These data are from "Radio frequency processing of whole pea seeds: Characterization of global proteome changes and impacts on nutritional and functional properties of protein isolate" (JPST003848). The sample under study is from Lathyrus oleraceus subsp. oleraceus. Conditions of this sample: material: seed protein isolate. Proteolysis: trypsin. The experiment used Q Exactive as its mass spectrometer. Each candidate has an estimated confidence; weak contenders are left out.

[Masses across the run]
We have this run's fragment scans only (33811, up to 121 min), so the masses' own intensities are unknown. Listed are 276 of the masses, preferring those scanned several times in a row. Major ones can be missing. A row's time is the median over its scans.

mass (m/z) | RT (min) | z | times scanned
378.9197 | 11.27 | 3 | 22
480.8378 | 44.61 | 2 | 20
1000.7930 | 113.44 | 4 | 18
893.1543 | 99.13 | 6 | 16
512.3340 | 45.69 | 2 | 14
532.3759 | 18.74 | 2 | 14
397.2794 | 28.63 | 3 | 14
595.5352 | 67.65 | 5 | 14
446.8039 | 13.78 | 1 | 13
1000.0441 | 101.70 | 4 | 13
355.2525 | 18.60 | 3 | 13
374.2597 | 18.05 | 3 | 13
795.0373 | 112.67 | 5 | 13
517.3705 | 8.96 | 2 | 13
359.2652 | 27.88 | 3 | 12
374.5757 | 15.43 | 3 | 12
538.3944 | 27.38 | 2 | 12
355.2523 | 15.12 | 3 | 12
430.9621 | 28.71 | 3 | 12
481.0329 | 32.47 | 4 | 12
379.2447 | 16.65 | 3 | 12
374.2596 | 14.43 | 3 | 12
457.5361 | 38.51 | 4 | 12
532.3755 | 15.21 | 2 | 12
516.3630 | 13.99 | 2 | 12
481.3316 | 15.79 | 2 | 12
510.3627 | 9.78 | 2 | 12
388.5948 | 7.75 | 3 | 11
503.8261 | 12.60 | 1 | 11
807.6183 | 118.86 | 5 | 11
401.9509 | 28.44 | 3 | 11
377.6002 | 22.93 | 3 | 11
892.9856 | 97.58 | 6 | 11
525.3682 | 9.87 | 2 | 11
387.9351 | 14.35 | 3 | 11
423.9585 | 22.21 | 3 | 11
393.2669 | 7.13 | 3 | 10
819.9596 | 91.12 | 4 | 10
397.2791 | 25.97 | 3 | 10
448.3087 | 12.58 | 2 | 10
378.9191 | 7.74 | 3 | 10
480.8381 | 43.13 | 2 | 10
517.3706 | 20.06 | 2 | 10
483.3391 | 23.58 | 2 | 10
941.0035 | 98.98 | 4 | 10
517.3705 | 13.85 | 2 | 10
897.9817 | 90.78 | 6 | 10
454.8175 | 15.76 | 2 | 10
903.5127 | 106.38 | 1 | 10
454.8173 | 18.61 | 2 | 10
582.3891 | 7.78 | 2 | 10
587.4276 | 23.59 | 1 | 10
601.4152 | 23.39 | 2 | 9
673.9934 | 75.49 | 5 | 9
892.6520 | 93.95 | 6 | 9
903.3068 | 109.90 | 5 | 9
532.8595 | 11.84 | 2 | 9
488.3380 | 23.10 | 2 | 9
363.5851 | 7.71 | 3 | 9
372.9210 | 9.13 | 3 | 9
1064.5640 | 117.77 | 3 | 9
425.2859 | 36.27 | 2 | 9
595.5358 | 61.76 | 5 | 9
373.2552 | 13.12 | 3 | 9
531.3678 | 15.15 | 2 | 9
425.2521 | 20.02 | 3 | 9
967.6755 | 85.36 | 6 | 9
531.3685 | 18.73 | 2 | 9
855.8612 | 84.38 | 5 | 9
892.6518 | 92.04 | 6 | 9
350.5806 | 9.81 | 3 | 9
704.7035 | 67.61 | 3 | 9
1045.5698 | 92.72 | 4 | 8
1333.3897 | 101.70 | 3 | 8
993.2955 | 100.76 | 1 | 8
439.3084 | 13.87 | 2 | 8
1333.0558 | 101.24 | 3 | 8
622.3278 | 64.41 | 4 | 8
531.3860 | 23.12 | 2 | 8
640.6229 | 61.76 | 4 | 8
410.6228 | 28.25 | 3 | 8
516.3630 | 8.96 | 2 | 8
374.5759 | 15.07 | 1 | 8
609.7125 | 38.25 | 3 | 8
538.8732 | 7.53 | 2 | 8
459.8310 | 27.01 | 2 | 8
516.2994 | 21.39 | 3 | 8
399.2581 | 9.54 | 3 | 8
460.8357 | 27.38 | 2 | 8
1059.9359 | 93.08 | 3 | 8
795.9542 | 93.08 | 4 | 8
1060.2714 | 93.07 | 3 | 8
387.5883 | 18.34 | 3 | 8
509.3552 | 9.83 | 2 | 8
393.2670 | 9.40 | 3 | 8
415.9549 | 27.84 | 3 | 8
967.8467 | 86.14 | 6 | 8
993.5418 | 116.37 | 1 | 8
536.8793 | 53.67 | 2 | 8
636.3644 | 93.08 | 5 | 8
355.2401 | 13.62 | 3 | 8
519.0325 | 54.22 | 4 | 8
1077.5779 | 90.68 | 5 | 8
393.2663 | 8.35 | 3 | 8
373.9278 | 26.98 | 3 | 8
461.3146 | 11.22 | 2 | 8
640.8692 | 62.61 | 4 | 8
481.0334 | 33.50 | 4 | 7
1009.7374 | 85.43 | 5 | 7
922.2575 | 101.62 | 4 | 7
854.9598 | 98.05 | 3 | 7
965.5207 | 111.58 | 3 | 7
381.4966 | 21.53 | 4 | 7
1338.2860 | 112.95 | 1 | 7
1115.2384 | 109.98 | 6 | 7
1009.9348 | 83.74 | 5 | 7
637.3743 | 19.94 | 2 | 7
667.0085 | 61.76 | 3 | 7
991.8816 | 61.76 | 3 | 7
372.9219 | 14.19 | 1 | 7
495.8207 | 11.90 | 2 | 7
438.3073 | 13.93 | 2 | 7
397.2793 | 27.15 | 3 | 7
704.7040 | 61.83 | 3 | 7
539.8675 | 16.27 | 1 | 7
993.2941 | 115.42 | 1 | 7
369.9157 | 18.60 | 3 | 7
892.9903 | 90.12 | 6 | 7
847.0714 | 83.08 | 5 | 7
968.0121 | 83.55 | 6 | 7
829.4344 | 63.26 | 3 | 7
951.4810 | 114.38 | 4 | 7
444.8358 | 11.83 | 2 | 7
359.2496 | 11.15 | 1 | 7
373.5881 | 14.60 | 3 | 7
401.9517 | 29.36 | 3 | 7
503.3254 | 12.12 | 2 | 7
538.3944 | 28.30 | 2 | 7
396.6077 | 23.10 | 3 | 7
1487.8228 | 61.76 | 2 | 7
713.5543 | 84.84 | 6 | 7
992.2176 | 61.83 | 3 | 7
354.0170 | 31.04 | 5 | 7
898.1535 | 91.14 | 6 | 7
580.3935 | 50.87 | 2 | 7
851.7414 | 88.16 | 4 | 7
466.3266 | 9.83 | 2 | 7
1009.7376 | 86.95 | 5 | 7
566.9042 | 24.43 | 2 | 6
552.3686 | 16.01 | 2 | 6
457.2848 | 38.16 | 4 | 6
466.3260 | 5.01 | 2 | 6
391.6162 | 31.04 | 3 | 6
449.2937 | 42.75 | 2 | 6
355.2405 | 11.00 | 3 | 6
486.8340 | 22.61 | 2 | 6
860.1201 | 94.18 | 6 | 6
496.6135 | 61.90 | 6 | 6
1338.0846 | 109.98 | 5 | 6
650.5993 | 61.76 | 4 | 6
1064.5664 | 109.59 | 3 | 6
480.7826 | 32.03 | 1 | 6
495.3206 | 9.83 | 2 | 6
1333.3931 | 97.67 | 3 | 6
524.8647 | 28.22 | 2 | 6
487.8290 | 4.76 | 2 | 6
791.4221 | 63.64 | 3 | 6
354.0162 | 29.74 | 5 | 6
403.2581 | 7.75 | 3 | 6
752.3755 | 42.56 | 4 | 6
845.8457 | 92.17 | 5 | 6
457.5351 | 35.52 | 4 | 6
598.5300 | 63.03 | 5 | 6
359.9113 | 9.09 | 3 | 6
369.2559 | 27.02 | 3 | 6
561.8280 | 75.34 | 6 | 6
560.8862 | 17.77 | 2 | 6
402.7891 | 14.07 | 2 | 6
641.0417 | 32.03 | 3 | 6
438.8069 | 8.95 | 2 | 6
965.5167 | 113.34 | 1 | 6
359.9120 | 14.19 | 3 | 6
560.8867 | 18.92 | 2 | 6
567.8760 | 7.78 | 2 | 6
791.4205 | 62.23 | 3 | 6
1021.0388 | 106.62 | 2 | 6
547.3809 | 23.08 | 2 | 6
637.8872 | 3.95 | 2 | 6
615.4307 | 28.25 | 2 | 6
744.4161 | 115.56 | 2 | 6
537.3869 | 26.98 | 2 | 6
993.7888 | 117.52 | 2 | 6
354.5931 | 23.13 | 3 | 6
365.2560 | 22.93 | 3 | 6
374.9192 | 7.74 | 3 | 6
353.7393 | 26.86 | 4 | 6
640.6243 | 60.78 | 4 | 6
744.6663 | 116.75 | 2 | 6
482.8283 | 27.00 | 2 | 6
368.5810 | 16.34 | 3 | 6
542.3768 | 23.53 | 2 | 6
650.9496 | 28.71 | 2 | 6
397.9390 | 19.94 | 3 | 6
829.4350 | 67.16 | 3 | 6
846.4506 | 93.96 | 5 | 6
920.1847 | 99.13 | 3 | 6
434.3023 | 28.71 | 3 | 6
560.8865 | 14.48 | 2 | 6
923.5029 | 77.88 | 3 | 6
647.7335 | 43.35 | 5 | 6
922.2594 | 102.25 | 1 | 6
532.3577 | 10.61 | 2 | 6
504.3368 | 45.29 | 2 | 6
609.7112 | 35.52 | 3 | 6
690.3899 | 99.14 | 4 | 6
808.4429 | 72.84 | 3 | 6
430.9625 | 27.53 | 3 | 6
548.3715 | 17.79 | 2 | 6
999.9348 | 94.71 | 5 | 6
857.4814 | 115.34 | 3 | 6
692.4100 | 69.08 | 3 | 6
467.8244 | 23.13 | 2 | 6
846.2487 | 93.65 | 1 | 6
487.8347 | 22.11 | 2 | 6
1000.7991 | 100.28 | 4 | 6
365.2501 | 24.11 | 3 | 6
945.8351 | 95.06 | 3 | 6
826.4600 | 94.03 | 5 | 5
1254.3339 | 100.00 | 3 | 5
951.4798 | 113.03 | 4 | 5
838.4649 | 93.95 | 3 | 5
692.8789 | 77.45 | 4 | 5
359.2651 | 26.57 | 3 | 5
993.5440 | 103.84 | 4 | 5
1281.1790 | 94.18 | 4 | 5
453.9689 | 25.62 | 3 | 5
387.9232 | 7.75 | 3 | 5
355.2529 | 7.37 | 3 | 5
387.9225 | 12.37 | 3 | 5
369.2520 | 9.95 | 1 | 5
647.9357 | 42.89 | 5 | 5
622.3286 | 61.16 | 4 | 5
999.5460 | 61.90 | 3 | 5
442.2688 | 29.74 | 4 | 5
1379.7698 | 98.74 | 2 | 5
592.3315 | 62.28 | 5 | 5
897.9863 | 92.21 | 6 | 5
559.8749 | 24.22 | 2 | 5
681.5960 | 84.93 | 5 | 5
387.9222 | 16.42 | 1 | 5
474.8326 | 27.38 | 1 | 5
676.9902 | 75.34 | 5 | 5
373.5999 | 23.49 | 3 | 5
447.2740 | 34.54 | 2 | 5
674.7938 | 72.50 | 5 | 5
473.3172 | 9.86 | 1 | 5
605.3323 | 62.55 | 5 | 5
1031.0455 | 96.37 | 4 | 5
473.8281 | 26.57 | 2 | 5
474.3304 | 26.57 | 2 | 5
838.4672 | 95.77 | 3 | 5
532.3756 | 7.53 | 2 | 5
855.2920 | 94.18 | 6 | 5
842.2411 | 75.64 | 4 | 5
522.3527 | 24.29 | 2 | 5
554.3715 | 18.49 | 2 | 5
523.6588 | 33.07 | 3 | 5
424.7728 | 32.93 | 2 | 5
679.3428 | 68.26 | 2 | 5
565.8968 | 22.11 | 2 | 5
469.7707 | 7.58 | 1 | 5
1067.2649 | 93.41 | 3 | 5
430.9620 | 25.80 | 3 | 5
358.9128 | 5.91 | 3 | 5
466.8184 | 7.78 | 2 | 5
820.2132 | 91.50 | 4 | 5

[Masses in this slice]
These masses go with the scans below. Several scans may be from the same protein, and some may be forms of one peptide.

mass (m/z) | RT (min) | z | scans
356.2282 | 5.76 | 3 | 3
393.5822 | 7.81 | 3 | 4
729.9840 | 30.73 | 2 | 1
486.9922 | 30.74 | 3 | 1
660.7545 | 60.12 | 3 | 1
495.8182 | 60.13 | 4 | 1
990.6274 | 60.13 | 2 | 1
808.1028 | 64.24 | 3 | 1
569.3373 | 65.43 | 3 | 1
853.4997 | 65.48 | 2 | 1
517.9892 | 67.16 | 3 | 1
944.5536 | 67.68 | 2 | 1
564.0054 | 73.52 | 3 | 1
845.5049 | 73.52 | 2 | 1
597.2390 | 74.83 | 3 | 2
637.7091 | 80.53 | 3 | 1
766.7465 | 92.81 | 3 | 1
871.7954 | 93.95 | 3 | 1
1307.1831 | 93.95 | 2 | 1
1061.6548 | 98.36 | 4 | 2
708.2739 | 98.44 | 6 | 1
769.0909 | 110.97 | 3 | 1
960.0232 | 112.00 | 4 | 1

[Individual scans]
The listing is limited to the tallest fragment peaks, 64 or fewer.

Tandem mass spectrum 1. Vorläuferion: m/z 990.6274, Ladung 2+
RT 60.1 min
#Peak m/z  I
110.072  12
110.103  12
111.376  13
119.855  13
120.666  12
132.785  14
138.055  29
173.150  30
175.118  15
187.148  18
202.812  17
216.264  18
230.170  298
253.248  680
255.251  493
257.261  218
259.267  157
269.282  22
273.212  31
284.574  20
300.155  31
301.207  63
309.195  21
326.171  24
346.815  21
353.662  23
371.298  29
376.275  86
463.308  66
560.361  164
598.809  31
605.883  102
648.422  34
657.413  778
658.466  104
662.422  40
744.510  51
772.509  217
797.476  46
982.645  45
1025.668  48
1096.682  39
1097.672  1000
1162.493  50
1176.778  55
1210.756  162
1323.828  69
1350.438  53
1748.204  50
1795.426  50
Assignment: (tmt)-AK(tmt)NPLDLLPPSK(tmt), very strong
Fragment ions: intact tag at 230.17 | a1 at 273.21 | b1 at 301.21 | int PLD at 326.17 | y1 at 376.28 | y2 at 463.31 | y3 at 560.36 | b7++ at 605.88 | y4 at 657.41 | b2 at 658.47 | b8++ at 662.42 | a3 at 744.51 | b3 at 772.51 | b5 at 982.65 | b6 at 1097.67 | b7 at 1210.76 | b8 at 1323.83

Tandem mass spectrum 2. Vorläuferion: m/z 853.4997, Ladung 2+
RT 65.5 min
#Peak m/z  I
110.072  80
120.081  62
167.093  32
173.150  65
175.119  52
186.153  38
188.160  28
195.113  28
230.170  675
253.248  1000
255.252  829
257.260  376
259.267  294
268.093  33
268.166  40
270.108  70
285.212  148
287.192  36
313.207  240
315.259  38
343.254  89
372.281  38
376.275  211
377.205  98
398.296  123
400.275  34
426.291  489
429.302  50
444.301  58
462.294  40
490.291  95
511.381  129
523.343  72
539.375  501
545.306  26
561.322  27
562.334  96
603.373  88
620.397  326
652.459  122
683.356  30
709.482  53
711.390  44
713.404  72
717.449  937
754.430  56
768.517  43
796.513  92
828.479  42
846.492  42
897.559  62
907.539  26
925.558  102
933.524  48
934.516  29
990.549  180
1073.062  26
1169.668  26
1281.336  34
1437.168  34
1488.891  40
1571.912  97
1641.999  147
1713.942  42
Assignment: (tmt)-M(ox)LIIGSEPPFK(tmt), very strong
Fragment ions: imm(F) at 120.08 | intact tag at 230.17 | y1 at 376.28 | b1 at 377.21 | b2-CH4SO at 426.29 | a2 at 462.29 | b2 at 490.29 | y2 at 523.34 | b3-CH4SO at 539.38 | b3 at 603.37 | y3 at 620.40 | b4-CH4SO at 652.46 | b5-CH4SO at 709.48 | y4 at 717.45 | b6-CH4SO at 796.51 | y5-H2O at 828.48 | y5 at 846.49 | b7-CH4SO at 925.56 | y6 at 933.52 | y7 at 990.55

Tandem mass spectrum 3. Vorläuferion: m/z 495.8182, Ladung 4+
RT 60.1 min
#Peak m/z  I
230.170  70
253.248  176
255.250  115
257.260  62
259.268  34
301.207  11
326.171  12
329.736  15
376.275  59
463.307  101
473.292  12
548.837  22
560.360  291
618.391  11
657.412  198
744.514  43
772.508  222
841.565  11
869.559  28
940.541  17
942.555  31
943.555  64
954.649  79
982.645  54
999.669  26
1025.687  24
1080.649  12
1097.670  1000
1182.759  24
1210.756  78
The same neutral mass as scan 1, in a different charge state and at about the same time. Recurring here: scan 1's b3, b5, b6, b7, y1, y2, y3 and y4.
Assignment: (tmt)-AK(tmt)NPLDLLPPSK(tmt), very strong
Fragment ions: intact tag at 230.17 | b1 at 301.21 | int PLD at 326.17 | b2++ at 329.74 | y1 at 376.28 | y2 at 463.31 | y3 at 560.36 | y4 at 657.41 | a3 at 744.51 | b3 at 772.51 | a4 at 841.57 | b4 at 869.56 | a5 at 954.65 | b5 at 982.65 | b6-NH3 at 1080.65 | b6 at 1097.67 | a7 at 1182.76 | b7 at 1210.76

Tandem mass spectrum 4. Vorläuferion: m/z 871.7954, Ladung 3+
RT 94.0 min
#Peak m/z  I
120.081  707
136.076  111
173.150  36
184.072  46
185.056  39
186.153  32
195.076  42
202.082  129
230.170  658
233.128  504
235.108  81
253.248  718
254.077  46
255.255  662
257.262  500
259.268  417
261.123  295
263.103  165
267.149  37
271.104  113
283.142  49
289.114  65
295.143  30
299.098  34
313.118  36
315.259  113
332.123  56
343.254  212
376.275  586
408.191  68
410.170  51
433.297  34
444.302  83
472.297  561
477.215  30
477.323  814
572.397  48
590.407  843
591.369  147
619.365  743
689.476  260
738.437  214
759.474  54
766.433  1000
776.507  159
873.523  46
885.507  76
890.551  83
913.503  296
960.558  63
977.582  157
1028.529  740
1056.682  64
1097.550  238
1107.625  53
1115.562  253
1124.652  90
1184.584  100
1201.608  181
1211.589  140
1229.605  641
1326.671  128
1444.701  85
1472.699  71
Assignment: (tmt)-LEFFFDSNPYFSNSVLTK(tmt), very strong
Fragment ions: imm(F) at 120.08 | imm(Y) at 136.08 | int SN-H2O at 184.07 | int SN at 202.08 | intact tag at 230.17 | int PY-CO at 233.13 | int FS at 235.11 | int PY at 261.12 | int FD at 263.10 | int FF-CO at 267.15 | int SNS-H2O at 271.10 | int SNS at 289.11 | int FF at 295.14 | a1 at 315.26 | b1 at 343.25 | y1 at 376.28 | int PYF at 408.19 | int FFD at 410.17 | a2 at 444.30 | b2 at 472.30 | y2 at 477.32 | y3-H2O at 572.40 | y3 at 590.41 | a3 at 591.37 | b3 at 619.37 | y4 at 689.48 | a4 at 738.44 | y5-NH3 at 759.47 | b4 at 766.43 | y5 at 776.51 | y6-NH3 at 873.52 | a5 at 885.51 | y6 at 890.55 | b5 at 913.50 | y7-NH3 at 960.56 | y7 at 977.58 | b6 at 1028.53 | b7-H2O at 1097.55 | y8-NH3 at 1107.63 | b7 at 1115.56 | y8 at 1124.65 | a8 at 1201.61 | b8-H2O at 1211.59 | b8 at 1229.61 | b10-NH3 at 1472.70

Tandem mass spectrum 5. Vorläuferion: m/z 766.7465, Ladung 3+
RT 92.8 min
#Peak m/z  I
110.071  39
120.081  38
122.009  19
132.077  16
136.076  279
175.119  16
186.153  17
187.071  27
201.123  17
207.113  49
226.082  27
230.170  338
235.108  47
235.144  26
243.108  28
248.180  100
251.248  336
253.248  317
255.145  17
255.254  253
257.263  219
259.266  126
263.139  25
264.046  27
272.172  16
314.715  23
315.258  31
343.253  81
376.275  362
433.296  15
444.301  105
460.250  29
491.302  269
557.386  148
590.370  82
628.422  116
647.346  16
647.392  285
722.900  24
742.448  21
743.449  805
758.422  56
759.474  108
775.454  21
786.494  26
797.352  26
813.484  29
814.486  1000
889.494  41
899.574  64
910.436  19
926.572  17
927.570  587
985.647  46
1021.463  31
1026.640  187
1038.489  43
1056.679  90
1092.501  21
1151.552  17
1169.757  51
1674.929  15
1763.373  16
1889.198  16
Assignment: [+229.1629]-LTLADALVYAC[+45.9877]NQGVDK[+229.1629], strong
Fragment ions: imm(Y) at 136.08 | int AD at 187.07 | int YA-CO at 207.11 | intact tag at 230.17 | int YA at 235.11 | int VY-CO at 235.14 | int NQ at 243.11 | int VY at 263.14 | int C[+45.9877]N at 264.05 | a1 at 315.26 | b1 at 343.25 | y1 at 376.28 | b2 at 444.30 | y2 at 491.30 | b3 at 557.39 | y3 at 590.37 | b4 at 628.42 | y4 at 647.39 | b5 at 743.45 | y5-NH3 at 758.42 | y5 at 775.45 | a6 at 786.49 | b6 at 814.49 | y6 at 889.49 | a7 at 899.57 | b7 at 927.57 | y7-NH3 at 1021.46 | b8 at 1026.64 | y7 at 1038.49 | y8-NH3 at 1092.50

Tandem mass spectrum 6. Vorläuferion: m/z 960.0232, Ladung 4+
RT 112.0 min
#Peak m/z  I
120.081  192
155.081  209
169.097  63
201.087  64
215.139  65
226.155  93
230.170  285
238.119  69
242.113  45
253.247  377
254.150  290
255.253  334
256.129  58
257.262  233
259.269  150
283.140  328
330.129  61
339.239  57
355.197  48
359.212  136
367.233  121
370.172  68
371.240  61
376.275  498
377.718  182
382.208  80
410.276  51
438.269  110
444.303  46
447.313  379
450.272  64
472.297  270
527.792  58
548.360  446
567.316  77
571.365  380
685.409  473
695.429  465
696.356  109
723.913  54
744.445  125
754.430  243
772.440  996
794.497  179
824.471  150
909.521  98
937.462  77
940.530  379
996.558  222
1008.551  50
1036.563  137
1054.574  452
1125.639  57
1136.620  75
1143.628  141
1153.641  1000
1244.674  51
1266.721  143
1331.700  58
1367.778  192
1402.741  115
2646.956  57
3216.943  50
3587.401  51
Assignment: (tmt)-ELVNSPANVLTPGVLAEEASTIASTFSDVFTAK(tmt), very strong
Fragment ions: imm(F) at 120.08 | int PG at 155.08 | int PA at 169.10 | int AE at 201.09 | int LT at 215.14 | intact tag at 230.17 | int SPA-H2O at 238.12 | int PGV at 254.15 | int SPA at 256.13 | int PAN at 283.14 | int AEE at 330.13 | int TPGV at 355.20 | b1 at 359.21 | int PGVL at 367.23 | int NSPA at 370.17 | y1 at 376.28 | int PANV at 382.21 | int PGVLA at 438.27 | a2 at 444.30 | y2 at 447.31 | b2 at 472.30 | y3 at 548.36 | int PGVLAE at 567.32 | b3 at 571.37 | b4 at 685.41 | y4 at 695.43 | a5 at 744.45 | b5-H2O at 754.43 | b5 at 772.44 | y5 at 794.50 | y6 at 909.52 | b7 at 940.53 | y7 at 996.56 | b8-H2O at 1036.56 | b8 at 1054.57 | a9 at 1125.64 | b9-NH3 at 1136.62 | y8 at 1143.63 | b9 at 1153.64 | y9 at 1244.67 | b10 at 1266.72 | y10 at 1331.70 | b11 at 1367.78 | y11 at 1402.74

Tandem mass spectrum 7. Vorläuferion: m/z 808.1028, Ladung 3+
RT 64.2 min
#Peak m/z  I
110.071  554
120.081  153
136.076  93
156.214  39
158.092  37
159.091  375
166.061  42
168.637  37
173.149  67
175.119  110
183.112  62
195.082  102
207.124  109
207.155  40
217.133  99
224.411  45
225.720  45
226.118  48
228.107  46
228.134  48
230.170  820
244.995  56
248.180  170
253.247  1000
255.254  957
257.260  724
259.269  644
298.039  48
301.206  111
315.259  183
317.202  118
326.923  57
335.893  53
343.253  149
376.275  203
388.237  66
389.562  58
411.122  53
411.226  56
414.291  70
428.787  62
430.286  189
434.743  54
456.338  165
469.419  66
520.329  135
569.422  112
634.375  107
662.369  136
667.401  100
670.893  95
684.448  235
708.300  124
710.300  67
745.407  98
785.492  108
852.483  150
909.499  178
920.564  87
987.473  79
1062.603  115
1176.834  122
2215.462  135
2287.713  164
Assignment: (tmt)-IIIDTYGGWGAHGGGAFSGK(tmt), very strong
Fragment ions: imm(H) at 110.07 | imm(F) at 120.08 | imm(Y) at 136.08 | imm(W) at 159.09 | intact tag at 230.17 | a1 at 315.26 | b1 at 343.25 | y1 at 376.28 | b2 at 456.34 | y3 at 520.33 | b3 at 569.42 | y4 at 667.40 | b4 at 684.45 | b5 at 785.49 | y7 at 852.48 | y8 at 909.50 | b8 at 1062.60

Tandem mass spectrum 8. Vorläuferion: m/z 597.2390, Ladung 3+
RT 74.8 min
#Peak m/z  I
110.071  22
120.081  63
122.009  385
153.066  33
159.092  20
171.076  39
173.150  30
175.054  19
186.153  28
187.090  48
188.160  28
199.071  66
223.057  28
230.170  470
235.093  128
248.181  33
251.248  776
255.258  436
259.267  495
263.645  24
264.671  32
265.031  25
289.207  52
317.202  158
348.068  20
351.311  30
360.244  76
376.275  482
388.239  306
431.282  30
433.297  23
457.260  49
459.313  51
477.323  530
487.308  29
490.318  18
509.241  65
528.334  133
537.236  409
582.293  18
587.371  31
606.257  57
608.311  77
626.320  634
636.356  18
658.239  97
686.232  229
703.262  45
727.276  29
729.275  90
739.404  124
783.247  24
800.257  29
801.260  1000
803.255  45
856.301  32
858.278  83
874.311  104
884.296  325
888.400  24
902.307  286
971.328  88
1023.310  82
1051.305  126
Assignment: [+229.1629]-SAC[+45.9877]C[+45.9877]DTC[+45.9877]LC[+45.9877]TK[+229.1629], strong
Fragment ions: intact tag at 230.17 | int C[+45.9877]D at 265.03 | a1 at 289.21 | b1 at 317.20 | a2 at 360.24 | y1 at 376.28 | b2 at 388.24 | y2-H2O at 459.31 | y2 at 477.32 | a3 at 509.24 | b3 at 537.24 | y3-H2O at 608.31 | y3 at 626.32 | a4 at 658.24 | b4 at 686.23 | y4 at 739.40 | b5-H2O at 783.25 | b5 at 801.26 | a6 at 874.31 | b6-H2O at 884.30 | y5 at 888.40 | b6 at 902.31 | a7 at 1023.31 | b7 at 1051.31

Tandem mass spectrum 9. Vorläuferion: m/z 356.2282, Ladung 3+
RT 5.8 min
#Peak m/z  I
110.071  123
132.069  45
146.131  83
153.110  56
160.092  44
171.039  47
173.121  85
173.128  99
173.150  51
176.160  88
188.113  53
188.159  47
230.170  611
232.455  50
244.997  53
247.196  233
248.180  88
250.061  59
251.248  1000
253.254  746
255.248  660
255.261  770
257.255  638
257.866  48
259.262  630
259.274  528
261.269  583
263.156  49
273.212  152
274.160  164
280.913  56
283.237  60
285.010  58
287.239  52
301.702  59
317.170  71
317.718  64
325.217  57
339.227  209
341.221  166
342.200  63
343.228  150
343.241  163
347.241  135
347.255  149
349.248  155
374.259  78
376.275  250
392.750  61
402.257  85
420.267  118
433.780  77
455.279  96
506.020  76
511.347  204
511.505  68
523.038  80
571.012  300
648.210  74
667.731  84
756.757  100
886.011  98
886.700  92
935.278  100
Assignment: no confident match

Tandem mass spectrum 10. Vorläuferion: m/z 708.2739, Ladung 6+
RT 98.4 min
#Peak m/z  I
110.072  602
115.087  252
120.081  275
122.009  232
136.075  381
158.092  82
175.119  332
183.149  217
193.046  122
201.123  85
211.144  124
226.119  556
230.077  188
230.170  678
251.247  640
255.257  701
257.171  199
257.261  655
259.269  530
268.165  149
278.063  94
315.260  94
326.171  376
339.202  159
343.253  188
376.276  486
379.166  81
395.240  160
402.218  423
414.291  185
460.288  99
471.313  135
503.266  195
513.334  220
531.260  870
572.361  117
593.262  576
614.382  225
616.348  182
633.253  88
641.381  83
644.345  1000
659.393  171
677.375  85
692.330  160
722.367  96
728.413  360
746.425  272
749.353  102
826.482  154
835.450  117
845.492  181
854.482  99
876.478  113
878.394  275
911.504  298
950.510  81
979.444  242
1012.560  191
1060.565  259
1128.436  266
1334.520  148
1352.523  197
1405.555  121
Assignment: [+229.1629]-C[+45.9877]VDVGETC[+45.9877]HSAC[+45.9877]DSC[+45.9877]IC[+45.9877]ALSYPPQC[+45.9877]QC[+45.9877]FDTHK[+229.1629] picked at isotope +1, strong
Fragment ions: imm(H) at 110.07 | imm(F) at 120.08 | imm(Y) at 136.08 | intact tag at 230.17 | y2++ at 257.17 | y1 at 376.28 | b1 at 379.17 | y2 at 513.33 | b3 at 593.26 | y3 at 614.38 | b9++ at 633.25 | b4 at 692.33 | b5 at 749.35 | y5 at 876.48 | b6 at 878.39 | b7 at 979.44 | b8 at 1128.44 | b10-H2O at 1334.52 | b10 at 1352.52 | b11-H2O at 1405.56

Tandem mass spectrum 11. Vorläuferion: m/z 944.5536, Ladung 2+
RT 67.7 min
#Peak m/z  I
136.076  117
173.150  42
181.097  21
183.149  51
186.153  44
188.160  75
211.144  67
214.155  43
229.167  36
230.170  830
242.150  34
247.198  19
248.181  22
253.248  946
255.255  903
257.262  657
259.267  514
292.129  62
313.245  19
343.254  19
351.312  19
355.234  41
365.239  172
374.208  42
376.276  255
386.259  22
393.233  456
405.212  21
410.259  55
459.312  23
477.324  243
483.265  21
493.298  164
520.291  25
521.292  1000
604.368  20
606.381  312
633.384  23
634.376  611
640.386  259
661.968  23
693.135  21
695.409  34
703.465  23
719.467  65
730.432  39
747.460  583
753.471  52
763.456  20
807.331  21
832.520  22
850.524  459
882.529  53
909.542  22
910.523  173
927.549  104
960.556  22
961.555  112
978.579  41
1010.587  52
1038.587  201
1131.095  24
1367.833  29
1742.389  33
Assignment: (tmt)-YQILYQPLYTK(tmt), very strong
Fragment ions: imm(Y) at 136.08 | int PL-CO at 183.15 | int PL at 211.14 | int QI-CO at 214.16 | intact tag at 230.17 | int QI at 242.15 | int YQ at 292.13 | int QIL at 355.23 | a1 at 365.24 | int PLY at 374.21 | y1 at 376.28 | b1 at 393.23 | int LYQ at 405.21 | y2-H2O at 459.31 | y2 at 477.32 | a2 at 493.30 | b2 at 521.29 | a3 at 606.38 | b3 at 634.38 | y3 at 640.39 | a4 at 719.47 | b4-NH3 at 730.43 | b4 at 747.46 | y4 at 753.47 | y5-H2O at 832.52 | y5 at 850.52 | a5 at 882.53 | b5 at 910.52 | y6-NH3 at 961.56 | y6 at 978.58 | a6 at 1010.59 | b6 at 1038.59

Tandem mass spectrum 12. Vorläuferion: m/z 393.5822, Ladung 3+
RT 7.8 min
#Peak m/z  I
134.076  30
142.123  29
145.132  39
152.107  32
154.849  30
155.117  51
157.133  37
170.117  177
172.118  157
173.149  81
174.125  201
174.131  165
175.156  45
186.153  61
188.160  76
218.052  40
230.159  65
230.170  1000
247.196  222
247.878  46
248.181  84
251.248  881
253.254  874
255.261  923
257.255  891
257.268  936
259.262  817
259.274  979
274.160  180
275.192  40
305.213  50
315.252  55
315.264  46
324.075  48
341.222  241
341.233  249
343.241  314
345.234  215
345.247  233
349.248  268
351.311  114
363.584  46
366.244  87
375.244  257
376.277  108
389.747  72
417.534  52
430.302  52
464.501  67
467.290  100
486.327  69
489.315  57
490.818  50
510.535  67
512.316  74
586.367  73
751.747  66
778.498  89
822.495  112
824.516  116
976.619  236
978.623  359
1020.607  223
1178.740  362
Assignment: none found

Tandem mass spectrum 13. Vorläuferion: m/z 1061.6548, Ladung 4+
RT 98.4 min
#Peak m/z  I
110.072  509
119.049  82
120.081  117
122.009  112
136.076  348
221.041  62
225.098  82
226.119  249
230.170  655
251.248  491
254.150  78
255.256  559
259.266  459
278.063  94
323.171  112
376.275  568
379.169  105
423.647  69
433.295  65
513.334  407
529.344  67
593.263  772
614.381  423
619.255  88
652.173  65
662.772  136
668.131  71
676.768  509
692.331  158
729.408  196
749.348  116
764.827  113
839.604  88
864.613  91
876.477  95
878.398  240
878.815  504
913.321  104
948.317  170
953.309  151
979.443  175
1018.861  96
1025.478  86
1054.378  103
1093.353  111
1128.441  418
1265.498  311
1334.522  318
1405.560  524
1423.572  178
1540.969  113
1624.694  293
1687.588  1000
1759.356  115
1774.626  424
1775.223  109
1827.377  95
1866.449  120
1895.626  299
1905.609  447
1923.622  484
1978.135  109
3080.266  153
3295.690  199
Assignment: [+229.1629]-C[+45.9877]VDVGETC[+45.9877]HSAC[+45.9877]DSC[+45.9877]IC[+45.9877]ALSYPPQC[+45.9877]QC[+45.9877]FDTHK[+229.1629], strong
Fragment ions: imm(H) at 110.07 | imm(F) at 120.08 | imm(Y) at 136.08 | int AC[+45.9877] at 221.04 | int HS at 225.10 | int PQ at 226.12 | intact tag at 230.17 | int QC[+45.9877] at 278.06 | int PPQ at 323.17 | y1 at 376.28 | b1 at 379.17 | y2 at 513.33 | b3 at 593.26 | y3 at 614.38 | int PQC[+45.9877]QC[+45.9877] at 652.17 | b10++ at 676.77 | b4 at 692.33 | y4 at 729.41 | b5 at 749.35 | y5 at 876.48 | b6 at 878.40 | b14-H2O++ at 878.82 | b15-H2O++ at 953.31 | b7 at 979.44 | b16++ at 1018.86 | y6 at 1025.48 | b17++ at 1093.35 | b8 at 1128.44 | b9 at 1265.50 | b10-H2O at 1334.52 | b11-H2O at 1405.56 | b11 at 1423.57 | y11 at 1624.69 | b13 at 1687.59 | b14 at 1774.63 | a15 at 1895.63 | b15-H2O at 1905.61 | b15 at 1923.62

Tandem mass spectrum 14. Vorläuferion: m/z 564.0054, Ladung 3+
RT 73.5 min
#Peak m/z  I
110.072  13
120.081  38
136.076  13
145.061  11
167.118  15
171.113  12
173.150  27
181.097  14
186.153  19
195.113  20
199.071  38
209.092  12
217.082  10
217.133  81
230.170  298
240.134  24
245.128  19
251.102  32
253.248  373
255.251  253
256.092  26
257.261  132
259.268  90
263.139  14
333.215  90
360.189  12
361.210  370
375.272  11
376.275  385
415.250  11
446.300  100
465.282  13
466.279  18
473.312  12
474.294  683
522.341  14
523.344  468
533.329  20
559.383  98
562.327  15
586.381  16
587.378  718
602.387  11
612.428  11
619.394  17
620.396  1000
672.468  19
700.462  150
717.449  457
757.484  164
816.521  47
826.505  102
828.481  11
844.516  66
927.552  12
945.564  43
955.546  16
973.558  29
Relative to scan 2, the neutral mass is about 15.99 Da lighter. The peaks in common include scan 2's y1, y2, y3 and y4. Moved by the same mass: scan 2's b1 to 361.21, b2 to 474.29, b3 to 587.38.
Assignment: (tmt)-MLIIGSEPPFK(tmt), very strong
Fragment ions: imm(F) at 120.08 | int GS at 145.06 | int PP-CO at 167.12 | int IG at 171.11 | int PP at 195.11 | int SE-H2O at 199.07 | int SE at 217.08 | int PF-CO at 217.13 | intact tag at 230.17 | int PF at 245.13 | a1 at 333.22 | b1 at 361.21 | y1 at 376.28 | a2 at 446.30 | b2 at 474.29 | y2 at 523.34 | a3 at 559.38 | b3 at 587.38 | y3-H2O at 602.39 | y3 at 620.40 | a4 at 672.47 | b4 at 700.46 | y4 at 717.45 | b5 at 757.48 | a6 at 816.52 | b6-H2O at 826.51 | y5-H2O at 828.48 | b6 at 844.52 | a7 at 945.56 | b7-H2O at 955.55 | b7 at 973.56

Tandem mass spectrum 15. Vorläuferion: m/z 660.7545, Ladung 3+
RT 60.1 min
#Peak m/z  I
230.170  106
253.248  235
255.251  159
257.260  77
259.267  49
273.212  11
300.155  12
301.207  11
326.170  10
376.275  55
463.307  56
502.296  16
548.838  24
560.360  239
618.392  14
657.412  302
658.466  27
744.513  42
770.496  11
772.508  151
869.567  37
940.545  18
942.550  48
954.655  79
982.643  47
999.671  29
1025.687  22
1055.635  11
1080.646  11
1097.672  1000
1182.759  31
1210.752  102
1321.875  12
The same neutral mass as scan 1, in a different charge state and at about the same time. Shared peaks include scan 1's b3, b5, b6, b7, y1, y2, y3 and y4.
Assignment: (tmt)-AK(tmt)NPLDLLPPSK(tmt), very strong
Fragment ions: intact tag at 230.17 | a1 at 273.21 | b1 at 301.21 | int PLD at 326.17 | y1 at 376.28 | y2 at 463.31 | y3 at 560.36 | y4 at 657.41 | b2 at 658.47 | a3 at 744.51 | y5 at 770.50 | b3 at 772.51 | b4 at 869.57 | a5 at 954.66 | b5 at 982.64 | b6-NH3 at 1080.65 | b6 at 1097.67 | a7 at 1182.76 | b7 at 1210.75

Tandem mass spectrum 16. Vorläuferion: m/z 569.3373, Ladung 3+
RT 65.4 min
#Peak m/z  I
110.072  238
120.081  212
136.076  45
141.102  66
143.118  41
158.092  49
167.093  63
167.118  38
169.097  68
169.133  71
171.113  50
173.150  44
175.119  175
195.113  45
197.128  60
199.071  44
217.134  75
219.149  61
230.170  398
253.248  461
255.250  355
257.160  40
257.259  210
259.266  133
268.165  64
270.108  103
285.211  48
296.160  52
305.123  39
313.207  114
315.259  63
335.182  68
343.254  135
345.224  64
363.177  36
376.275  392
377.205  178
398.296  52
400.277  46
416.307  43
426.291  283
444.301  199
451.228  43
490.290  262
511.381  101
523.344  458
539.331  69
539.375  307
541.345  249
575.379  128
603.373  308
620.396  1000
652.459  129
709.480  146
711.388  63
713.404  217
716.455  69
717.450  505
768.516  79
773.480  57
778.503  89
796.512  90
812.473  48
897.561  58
The same neutral mass as scan 2, at another charge and at about the same time. The peaks in common include scan 2's b1, b2, b3, y1, y2, y3 and y4.
Assignment: (tmt)-M(ox)LIIGSEPPFK(tmt), very strong
Fragment ions: imm(F) at 120.08 | intact tag at 230.17 | y1 at 376.28 | b1 at 377.21 | b2-CH4SO at 426.29 | b2 at 490.29 | y2 at 523.34 | b3-CH4SO at 539.38 | a3 at 575.38 | b3 at 603.37 | y3 at 620.40 | b4-CH4SO at 652.46 | b5-CH4SO at 709.48 | b4 at 716.46 | y4 at 717.45 | b5 at 773.48 | b6-CH4SO at 796.51

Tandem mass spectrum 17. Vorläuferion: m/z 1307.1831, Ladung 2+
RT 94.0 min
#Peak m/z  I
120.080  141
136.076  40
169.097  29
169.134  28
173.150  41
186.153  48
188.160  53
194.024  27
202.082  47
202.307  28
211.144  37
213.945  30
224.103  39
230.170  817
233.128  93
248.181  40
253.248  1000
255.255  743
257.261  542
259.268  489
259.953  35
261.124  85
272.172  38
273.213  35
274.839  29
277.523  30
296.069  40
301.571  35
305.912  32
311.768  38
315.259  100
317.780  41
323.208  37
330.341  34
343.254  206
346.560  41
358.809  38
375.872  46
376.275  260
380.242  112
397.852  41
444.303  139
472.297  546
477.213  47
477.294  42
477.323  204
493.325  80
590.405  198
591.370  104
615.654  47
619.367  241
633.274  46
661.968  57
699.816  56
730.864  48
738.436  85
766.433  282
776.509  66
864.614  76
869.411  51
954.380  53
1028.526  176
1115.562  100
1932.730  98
The same neutral mass as scan 4, in a different charge state and at about the same time. Recurring here: scan 4's b3, b4, b6, b7, y1, y2, y3 and y5.
Assignment: (tmt)-LEFFFDSNPYFSNSVLTK(tmt), very strong
Fragment ions: imm(F) at 120.08 | imm(Y) at 136.08 | intact tag at 230.17 | a1 at 315.26 | b1 at 343.25 | y1 at 376.28 | a2 at 444.30 | b2 at 472.30 | y2 at 477.32 | y3 at 590.41 | a3 at 591.37 | b3 at 619.37 | a4 at 738.44 | b4 at 766.43 | y5 at 776.51 | b6 at 1028.53 | b7 at 1115.56

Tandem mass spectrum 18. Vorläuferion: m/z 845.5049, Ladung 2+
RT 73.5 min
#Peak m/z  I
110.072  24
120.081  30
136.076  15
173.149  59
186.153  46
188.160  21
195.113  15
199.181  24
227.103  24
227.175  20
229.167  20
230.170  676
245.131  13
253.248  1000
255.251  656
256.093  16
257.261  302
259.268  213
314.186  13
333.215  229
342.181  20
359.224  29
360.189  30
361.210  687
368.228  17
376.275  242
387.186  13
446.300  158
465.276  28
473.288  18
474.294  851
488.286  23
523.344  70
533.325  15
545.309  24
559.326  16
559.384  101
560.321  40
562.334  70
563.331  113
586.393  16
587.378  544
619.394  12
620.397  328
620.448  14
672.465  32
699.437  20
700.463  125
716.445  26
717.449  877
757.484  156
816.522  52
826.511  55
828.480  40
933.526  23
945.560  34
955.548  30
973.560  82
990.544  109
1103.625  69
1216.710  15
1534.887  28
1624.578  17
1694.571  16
The same neutral mass as scan 14, in a different charge state and at about the same time. Recurring here: that scan's b3, b4, b5, b7, y1, y2, y3 and y4.
Assignment: (tmt)-MLIIGSEPPFK(tmt), very strong
Fragment ions: imm(F) at 120.08 | int PP at 195.11 | int LI-CO at 199.18 | int EP at 227.10 | int LI at 227.18 | intact tag at 230.17 | a1 at 333.22 | int PPF at 342.18 | b1 at 361.21 | y1 at 376.28 | int IGSE at 387.19 | a2 at 446.30 | b2 at 474.29 | y2 at 523.34 | a3 at 559.38 | b3 at 587.38 | y3 at 620.40 | a4 at 672.47 | y4-H2O at 699.44 | b4 at 700.46 | y4 at 717.45 | b5 at 757.48 | b6-H2O at 826.51 | y5-H2O at 828.48 | y6 at 933.53 | a7 at 945.56 | b7-H2O at 955.55 | b7 at 973.56 | y7 at 990.54 | y8 at 1103.63 | y9 at 1216.71

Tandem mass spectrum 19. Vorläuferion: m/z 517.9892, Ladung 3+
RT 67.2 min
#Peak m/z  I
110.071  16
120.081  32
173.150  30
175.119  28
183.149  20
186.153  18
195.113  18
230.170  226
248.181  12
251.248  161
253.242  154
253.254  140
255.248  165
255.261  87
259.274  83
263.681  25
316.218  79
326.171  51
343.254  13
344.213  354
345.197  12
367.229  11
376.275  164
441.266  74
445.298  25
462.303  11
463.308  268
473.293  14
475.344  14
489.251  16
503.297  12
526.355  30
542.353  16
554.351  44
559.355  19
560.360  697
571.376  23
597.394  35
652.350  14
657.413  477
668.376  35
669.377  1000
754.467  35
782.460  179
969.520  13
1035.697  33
Relative to scan 1, this peptide measures about 428.29 Da lighter. Shared peaks include that scan's y1, y2, y3 and y4. Shifted by that mass: that scan's b3 to 344.21 (b1 here), b5 to 554.35 (b3 here), b6 to 669.38 (b4 here), b7 to 782.46 (b5 here).
Assignment: (tmt)-NPLDLLPPSK(tmt), very strong
Fragment ions: int PP at 195.11 | intact tag at 230.17 | a1 at 316.22 | int PLD at 326.17 | b1 at 344.21 | y1 at 376.28 | b2 at 441.27 | y2-H2O at 445.30 | y2 at 463.31 | a3 at 526.36 | y3-H2O at 542.35 | b3 at 554.35 | y3 at 560.36 | b4-NH3 at 652.35 | y4 at 657.41 | b4 at 669.38 | a5 at 754.47 | b5 at 782.46

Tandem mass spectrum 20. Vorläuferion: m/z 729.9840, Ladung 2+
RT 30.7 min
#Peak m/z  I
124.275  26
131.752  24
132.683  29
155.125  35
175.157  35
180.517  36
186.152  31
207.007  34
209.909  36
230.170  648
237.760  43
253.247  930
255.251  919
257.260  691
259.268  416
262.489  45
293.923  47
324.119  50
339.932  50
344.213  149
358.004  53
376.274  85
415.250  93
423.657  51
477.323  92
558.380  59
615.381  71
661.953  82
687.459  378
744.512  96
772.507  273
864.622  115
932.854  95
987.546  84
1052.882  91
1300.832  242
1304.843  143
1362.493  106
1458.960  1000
Assignment: (tmt)-NAK(tmt)PITK(tmt), very strong
Fragment ions: intact tag at 230.17 | b1 at 344.21 | y1 at 376.27 | b2 at 415.25 | y2 at 477.32 | y6++ at 558.38 | y4 at 687.46 | a3 at 744.51 | b3 at 772.51 | precursor at 1458.96

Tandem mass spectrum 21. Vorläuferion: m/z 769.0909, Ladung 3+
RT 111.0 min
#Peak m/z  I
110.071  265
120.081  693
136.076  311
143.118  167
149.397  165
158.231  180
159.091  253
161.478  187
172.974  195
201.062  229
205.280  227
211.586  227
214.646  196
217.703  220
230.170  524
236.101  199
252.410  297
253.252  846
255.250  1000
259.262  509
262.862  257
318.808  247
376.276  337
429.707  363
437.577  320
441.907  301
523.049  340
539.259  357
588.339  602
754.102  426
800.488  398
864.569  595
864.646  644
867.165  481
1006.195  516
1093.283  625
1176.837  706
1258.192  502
Assignment: no reliable match

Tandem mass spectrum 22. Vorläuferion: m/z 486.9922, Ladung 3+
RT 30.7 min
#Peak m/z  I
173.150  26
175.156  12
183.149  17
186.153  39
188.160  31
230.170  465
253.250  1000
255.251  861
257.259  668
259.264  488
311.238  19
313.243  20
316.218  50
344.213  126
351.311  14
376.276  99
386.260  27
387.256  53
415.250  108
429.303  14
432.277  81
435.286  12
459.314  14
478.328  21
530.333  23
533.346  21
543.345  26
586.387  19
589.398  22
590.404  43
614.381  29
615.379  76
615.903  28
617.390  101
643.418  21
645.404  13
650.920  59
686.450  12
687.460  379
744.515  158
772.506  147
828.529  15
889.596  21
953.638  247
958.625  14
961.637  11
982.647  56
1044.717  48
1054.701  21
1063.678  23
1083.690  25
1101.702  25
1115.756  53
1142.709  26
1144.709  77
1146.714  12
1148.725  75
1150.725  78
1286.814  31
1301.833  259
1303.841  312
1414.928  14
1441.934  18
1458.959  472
Same neutral mass as scan 20, at another charge and at about the same time. Shared peaks include scan 20's b1, b2, b3, y1 and y4.
Assignment: (tmt)-NAK(tmt)PITK(tmt), very strong
Fragment ions: intact tag at 230.17 | a1 at 316.22 | b1 at 344.21 | y1 at 376.28 | a2 at 387.26 | b2 at 415.25 | b4++ at 435.29 | y2-H2O at 459.31 | b6-H2O++ at 533.35 | y3 at 590.40 | y4 at 687.46 | a3 at 744.52 | b3 at 772.51 | b5 at 982.65 | y5 at 1044.72 | b6 at 1083.69 | y6 at 1115.76 | precursor at 1458.96

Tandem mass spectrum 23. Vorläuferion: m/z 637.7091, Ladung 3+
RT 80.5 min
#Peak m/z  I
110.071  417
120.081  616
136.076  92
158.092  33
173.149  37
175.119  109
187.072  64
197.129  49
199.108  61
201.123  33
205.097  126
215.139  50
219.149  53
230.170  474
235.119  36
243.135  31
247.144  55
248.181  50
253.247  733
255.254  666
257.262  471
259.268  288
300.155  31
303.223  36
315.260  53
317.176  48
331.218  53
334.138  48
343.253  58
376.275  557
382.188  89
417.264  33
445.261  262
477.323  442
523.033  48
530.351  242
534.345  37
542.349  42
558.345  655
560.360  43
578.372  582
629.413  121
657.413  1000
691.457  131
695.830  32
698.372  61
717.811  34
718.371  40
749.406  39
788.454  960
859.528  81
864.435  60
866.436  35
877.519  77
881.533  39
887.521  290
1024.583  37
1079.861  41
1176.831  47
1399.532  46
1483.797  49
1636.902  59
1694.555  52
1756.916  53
Assignment: (tmt)-TNLVMVFGEITTK(tmt), very strong
Fragment ions: imm(F) at 120.08 | int GE at 187.07 | int IT-H2O at 197.13 | int FG at 205.10 | int IT at 215.14 | int VF-CO at 219.15 | intact tag at 230.17 | int EI at 243.14 | int VF at 247.14 | int GEI at 300.16 | a1 at 303.22 | b1 at 331.22 | int FGE at 334.14 | y1 at 376.28 | a2 at 417.26 | b2 at 445.26 | y2 at 477.32 | a3 at 530.35 | b3 at 558.35 | y3-H2O at 560.36 | y3 at 578.37 | b4 at 657.41 | y4 at 691.46 | b5 at 788.45 | a6 at 859.53 | y6 at 877.52 | b6 at 887.52 | y7 at 1024.58

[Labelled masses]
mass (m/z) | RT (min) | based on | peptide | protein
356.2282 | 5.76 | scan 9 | no label | -
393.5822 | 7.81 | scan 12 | no label | -
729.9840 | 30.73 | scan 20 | (tmt)-NAK(tmt)PITK(tmt) | Nucleosome assembly protein 1 (A0A9D5GYE0)
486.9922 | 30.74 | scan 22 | (tmt)-NAK(tmt)PITK(tmt) | Nucleosome assembly protein 1 (A0A9D5GYE0)
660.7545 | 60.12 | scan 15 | (tmt)-AK(tmt)NPLDLLPPSK(tmt) | Elongation factor 1-gamma (A0A9D5BRZ7)
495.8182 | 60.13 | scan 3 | (tmt)-AK(tmt)NPLDLLPPSK(tmt) | Elongation factor 1-gamma (A0A9D5BRZ7)
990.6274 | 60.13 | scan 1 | (tmt)-AK(tmt)NPLDLLPPSK(tmt) | Elongation factor 1-gamma (A0A9D5BRZ7)
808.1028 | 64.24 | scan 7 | (tmt)-IIIDTYGGWGAHGGGAFSGK(tmt) | S-adenosylmethionine synthase (A0A9D4X7Z6) (or a close relative)
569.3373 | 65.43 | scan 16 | (tmt)-M(ox)LIIGSEPPFK(tmt) | a variant or close relative of Elongation factor 1-gamma (A0A9D5BRZ7)
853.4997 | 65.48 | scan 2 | (tmt)-M(ox)LIIGSEPPFK(tmt) | a variant or close relative of Elongation factor 1-gamma (A0A9D5BRZ7)
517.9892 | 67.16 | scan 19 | (tmt)-NPLDLLPPSK(tmt) | Elongation factor 1-gamma (A0A9D5BRZ7)
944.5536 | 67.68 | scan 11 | (tmt)-YQILYQPLYTK(tmt) | Nucleosome assembly protein 1 (A0A9D5GYE0)
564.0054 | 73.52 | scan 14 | (tmt)-MLIIGSEPPFK(tmt) | a variant or close relative of Elongation factor 1-gamma (A0A9D5BRZ7)
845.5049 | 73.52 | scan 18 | (tmt)-MLIIGSEPPFK(tmt) | a variant or close relative of Elongation factor 1-gamma (A0A9D5BRZ7)
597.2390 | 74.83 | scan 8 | [+229.1629]-SAC[+45.9877]C[+45.9877]DTC[+45.9877]LC[+45.9877]TK[+229.1629] | TI572 (or a close relative)
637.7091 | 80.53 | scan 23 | (tmt)-TNLVMVFGEITTK(tmt) | S-adenosylmethionine synthase (A0A9D4X7Z6)
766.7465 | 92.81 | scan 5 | [+229.1629]-LTLADALVYAC[+45.9877]NQGVDK[+229.1629] | Leucine aminopeptidase 1 (A0A9D4YLM9)
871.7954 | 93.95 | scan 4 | (tmt)-LEFFFDSNPYFSNSVLTK(tmt) | Nucleosome assembly protein 1 (A0A9D5GYE0)
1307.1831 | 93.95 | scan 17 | (tmt)-LEFFFDSNPYFSNSVLTK(tmt) | Nucleosome assembly protein 1 (A0A9D5GYE0)
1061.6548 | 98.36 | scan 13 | [+229.1629]-C[+45.9877]VDVGETC[+45.9877]HSAC[+45.9877]DSC[+45.9877]IC[+45.9877]ALSYPPQC[+45.9877]QC[+45.9877]FDTHK[+229.1629] | TI572
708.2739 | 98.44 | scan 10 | [+229.1629]-C[+45.9877]VDVGETC[+45.9877]HSAC[+45.9877]DSC[+45.9877]IC[+45.9877]ALSYPPQC[+45.9877]QC[+45.9877]FDTHK[+229.1629] picked at isotope +1 | TI572
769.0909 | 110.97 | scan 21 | no label | -
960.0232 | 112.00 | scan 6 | (tmt)-ELVNSPANVLTPGVLAEEASTIASTFSDVFTAK(tmt) | Leucine aminopeptidase 1 (A0A9D4YLM9)

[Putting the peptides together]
- Scans 1, 2, 3, 14, 15, 16, 18 and 19: 3 peptides of Elongation factor 1-gamma (KIW84_015908, A0A9D5BRZ7) or of its close relatives.
- Scans 4, 11, 17, 20 and 22: 3 peptides of Nucleosome assembly protein 1 (KIW84_013873, A0A9D5GYE0). These scans cover residues 83-93, 167-184 and 227-233 of its 367 residues.
- Scans 5 and 6: 2 peptides of Leucine aminopeptidase 1 (KIW84_010593, A0A9D4YLM9). These scans cover residues 259-291 and 430-446 of its 571 residues.
- Scans 7 and 23: 2 peptides of S-adenosylmethionine synthase (KIW84_040778, A0A9D4X7Z6). These scans cover residues 50-62 and 256-275 of its 393 residues. 1 of the peptides could also come from a close relative.
- Scans 8, 10 and 13: 2 peptides of Seed trypsin/chymotrypsin inhibitor TI5-72 (TI572, Q41066). These scans cover residues 48-58 and 66-97 of its 114 residues. 1 of the peptides could also come from a close relative.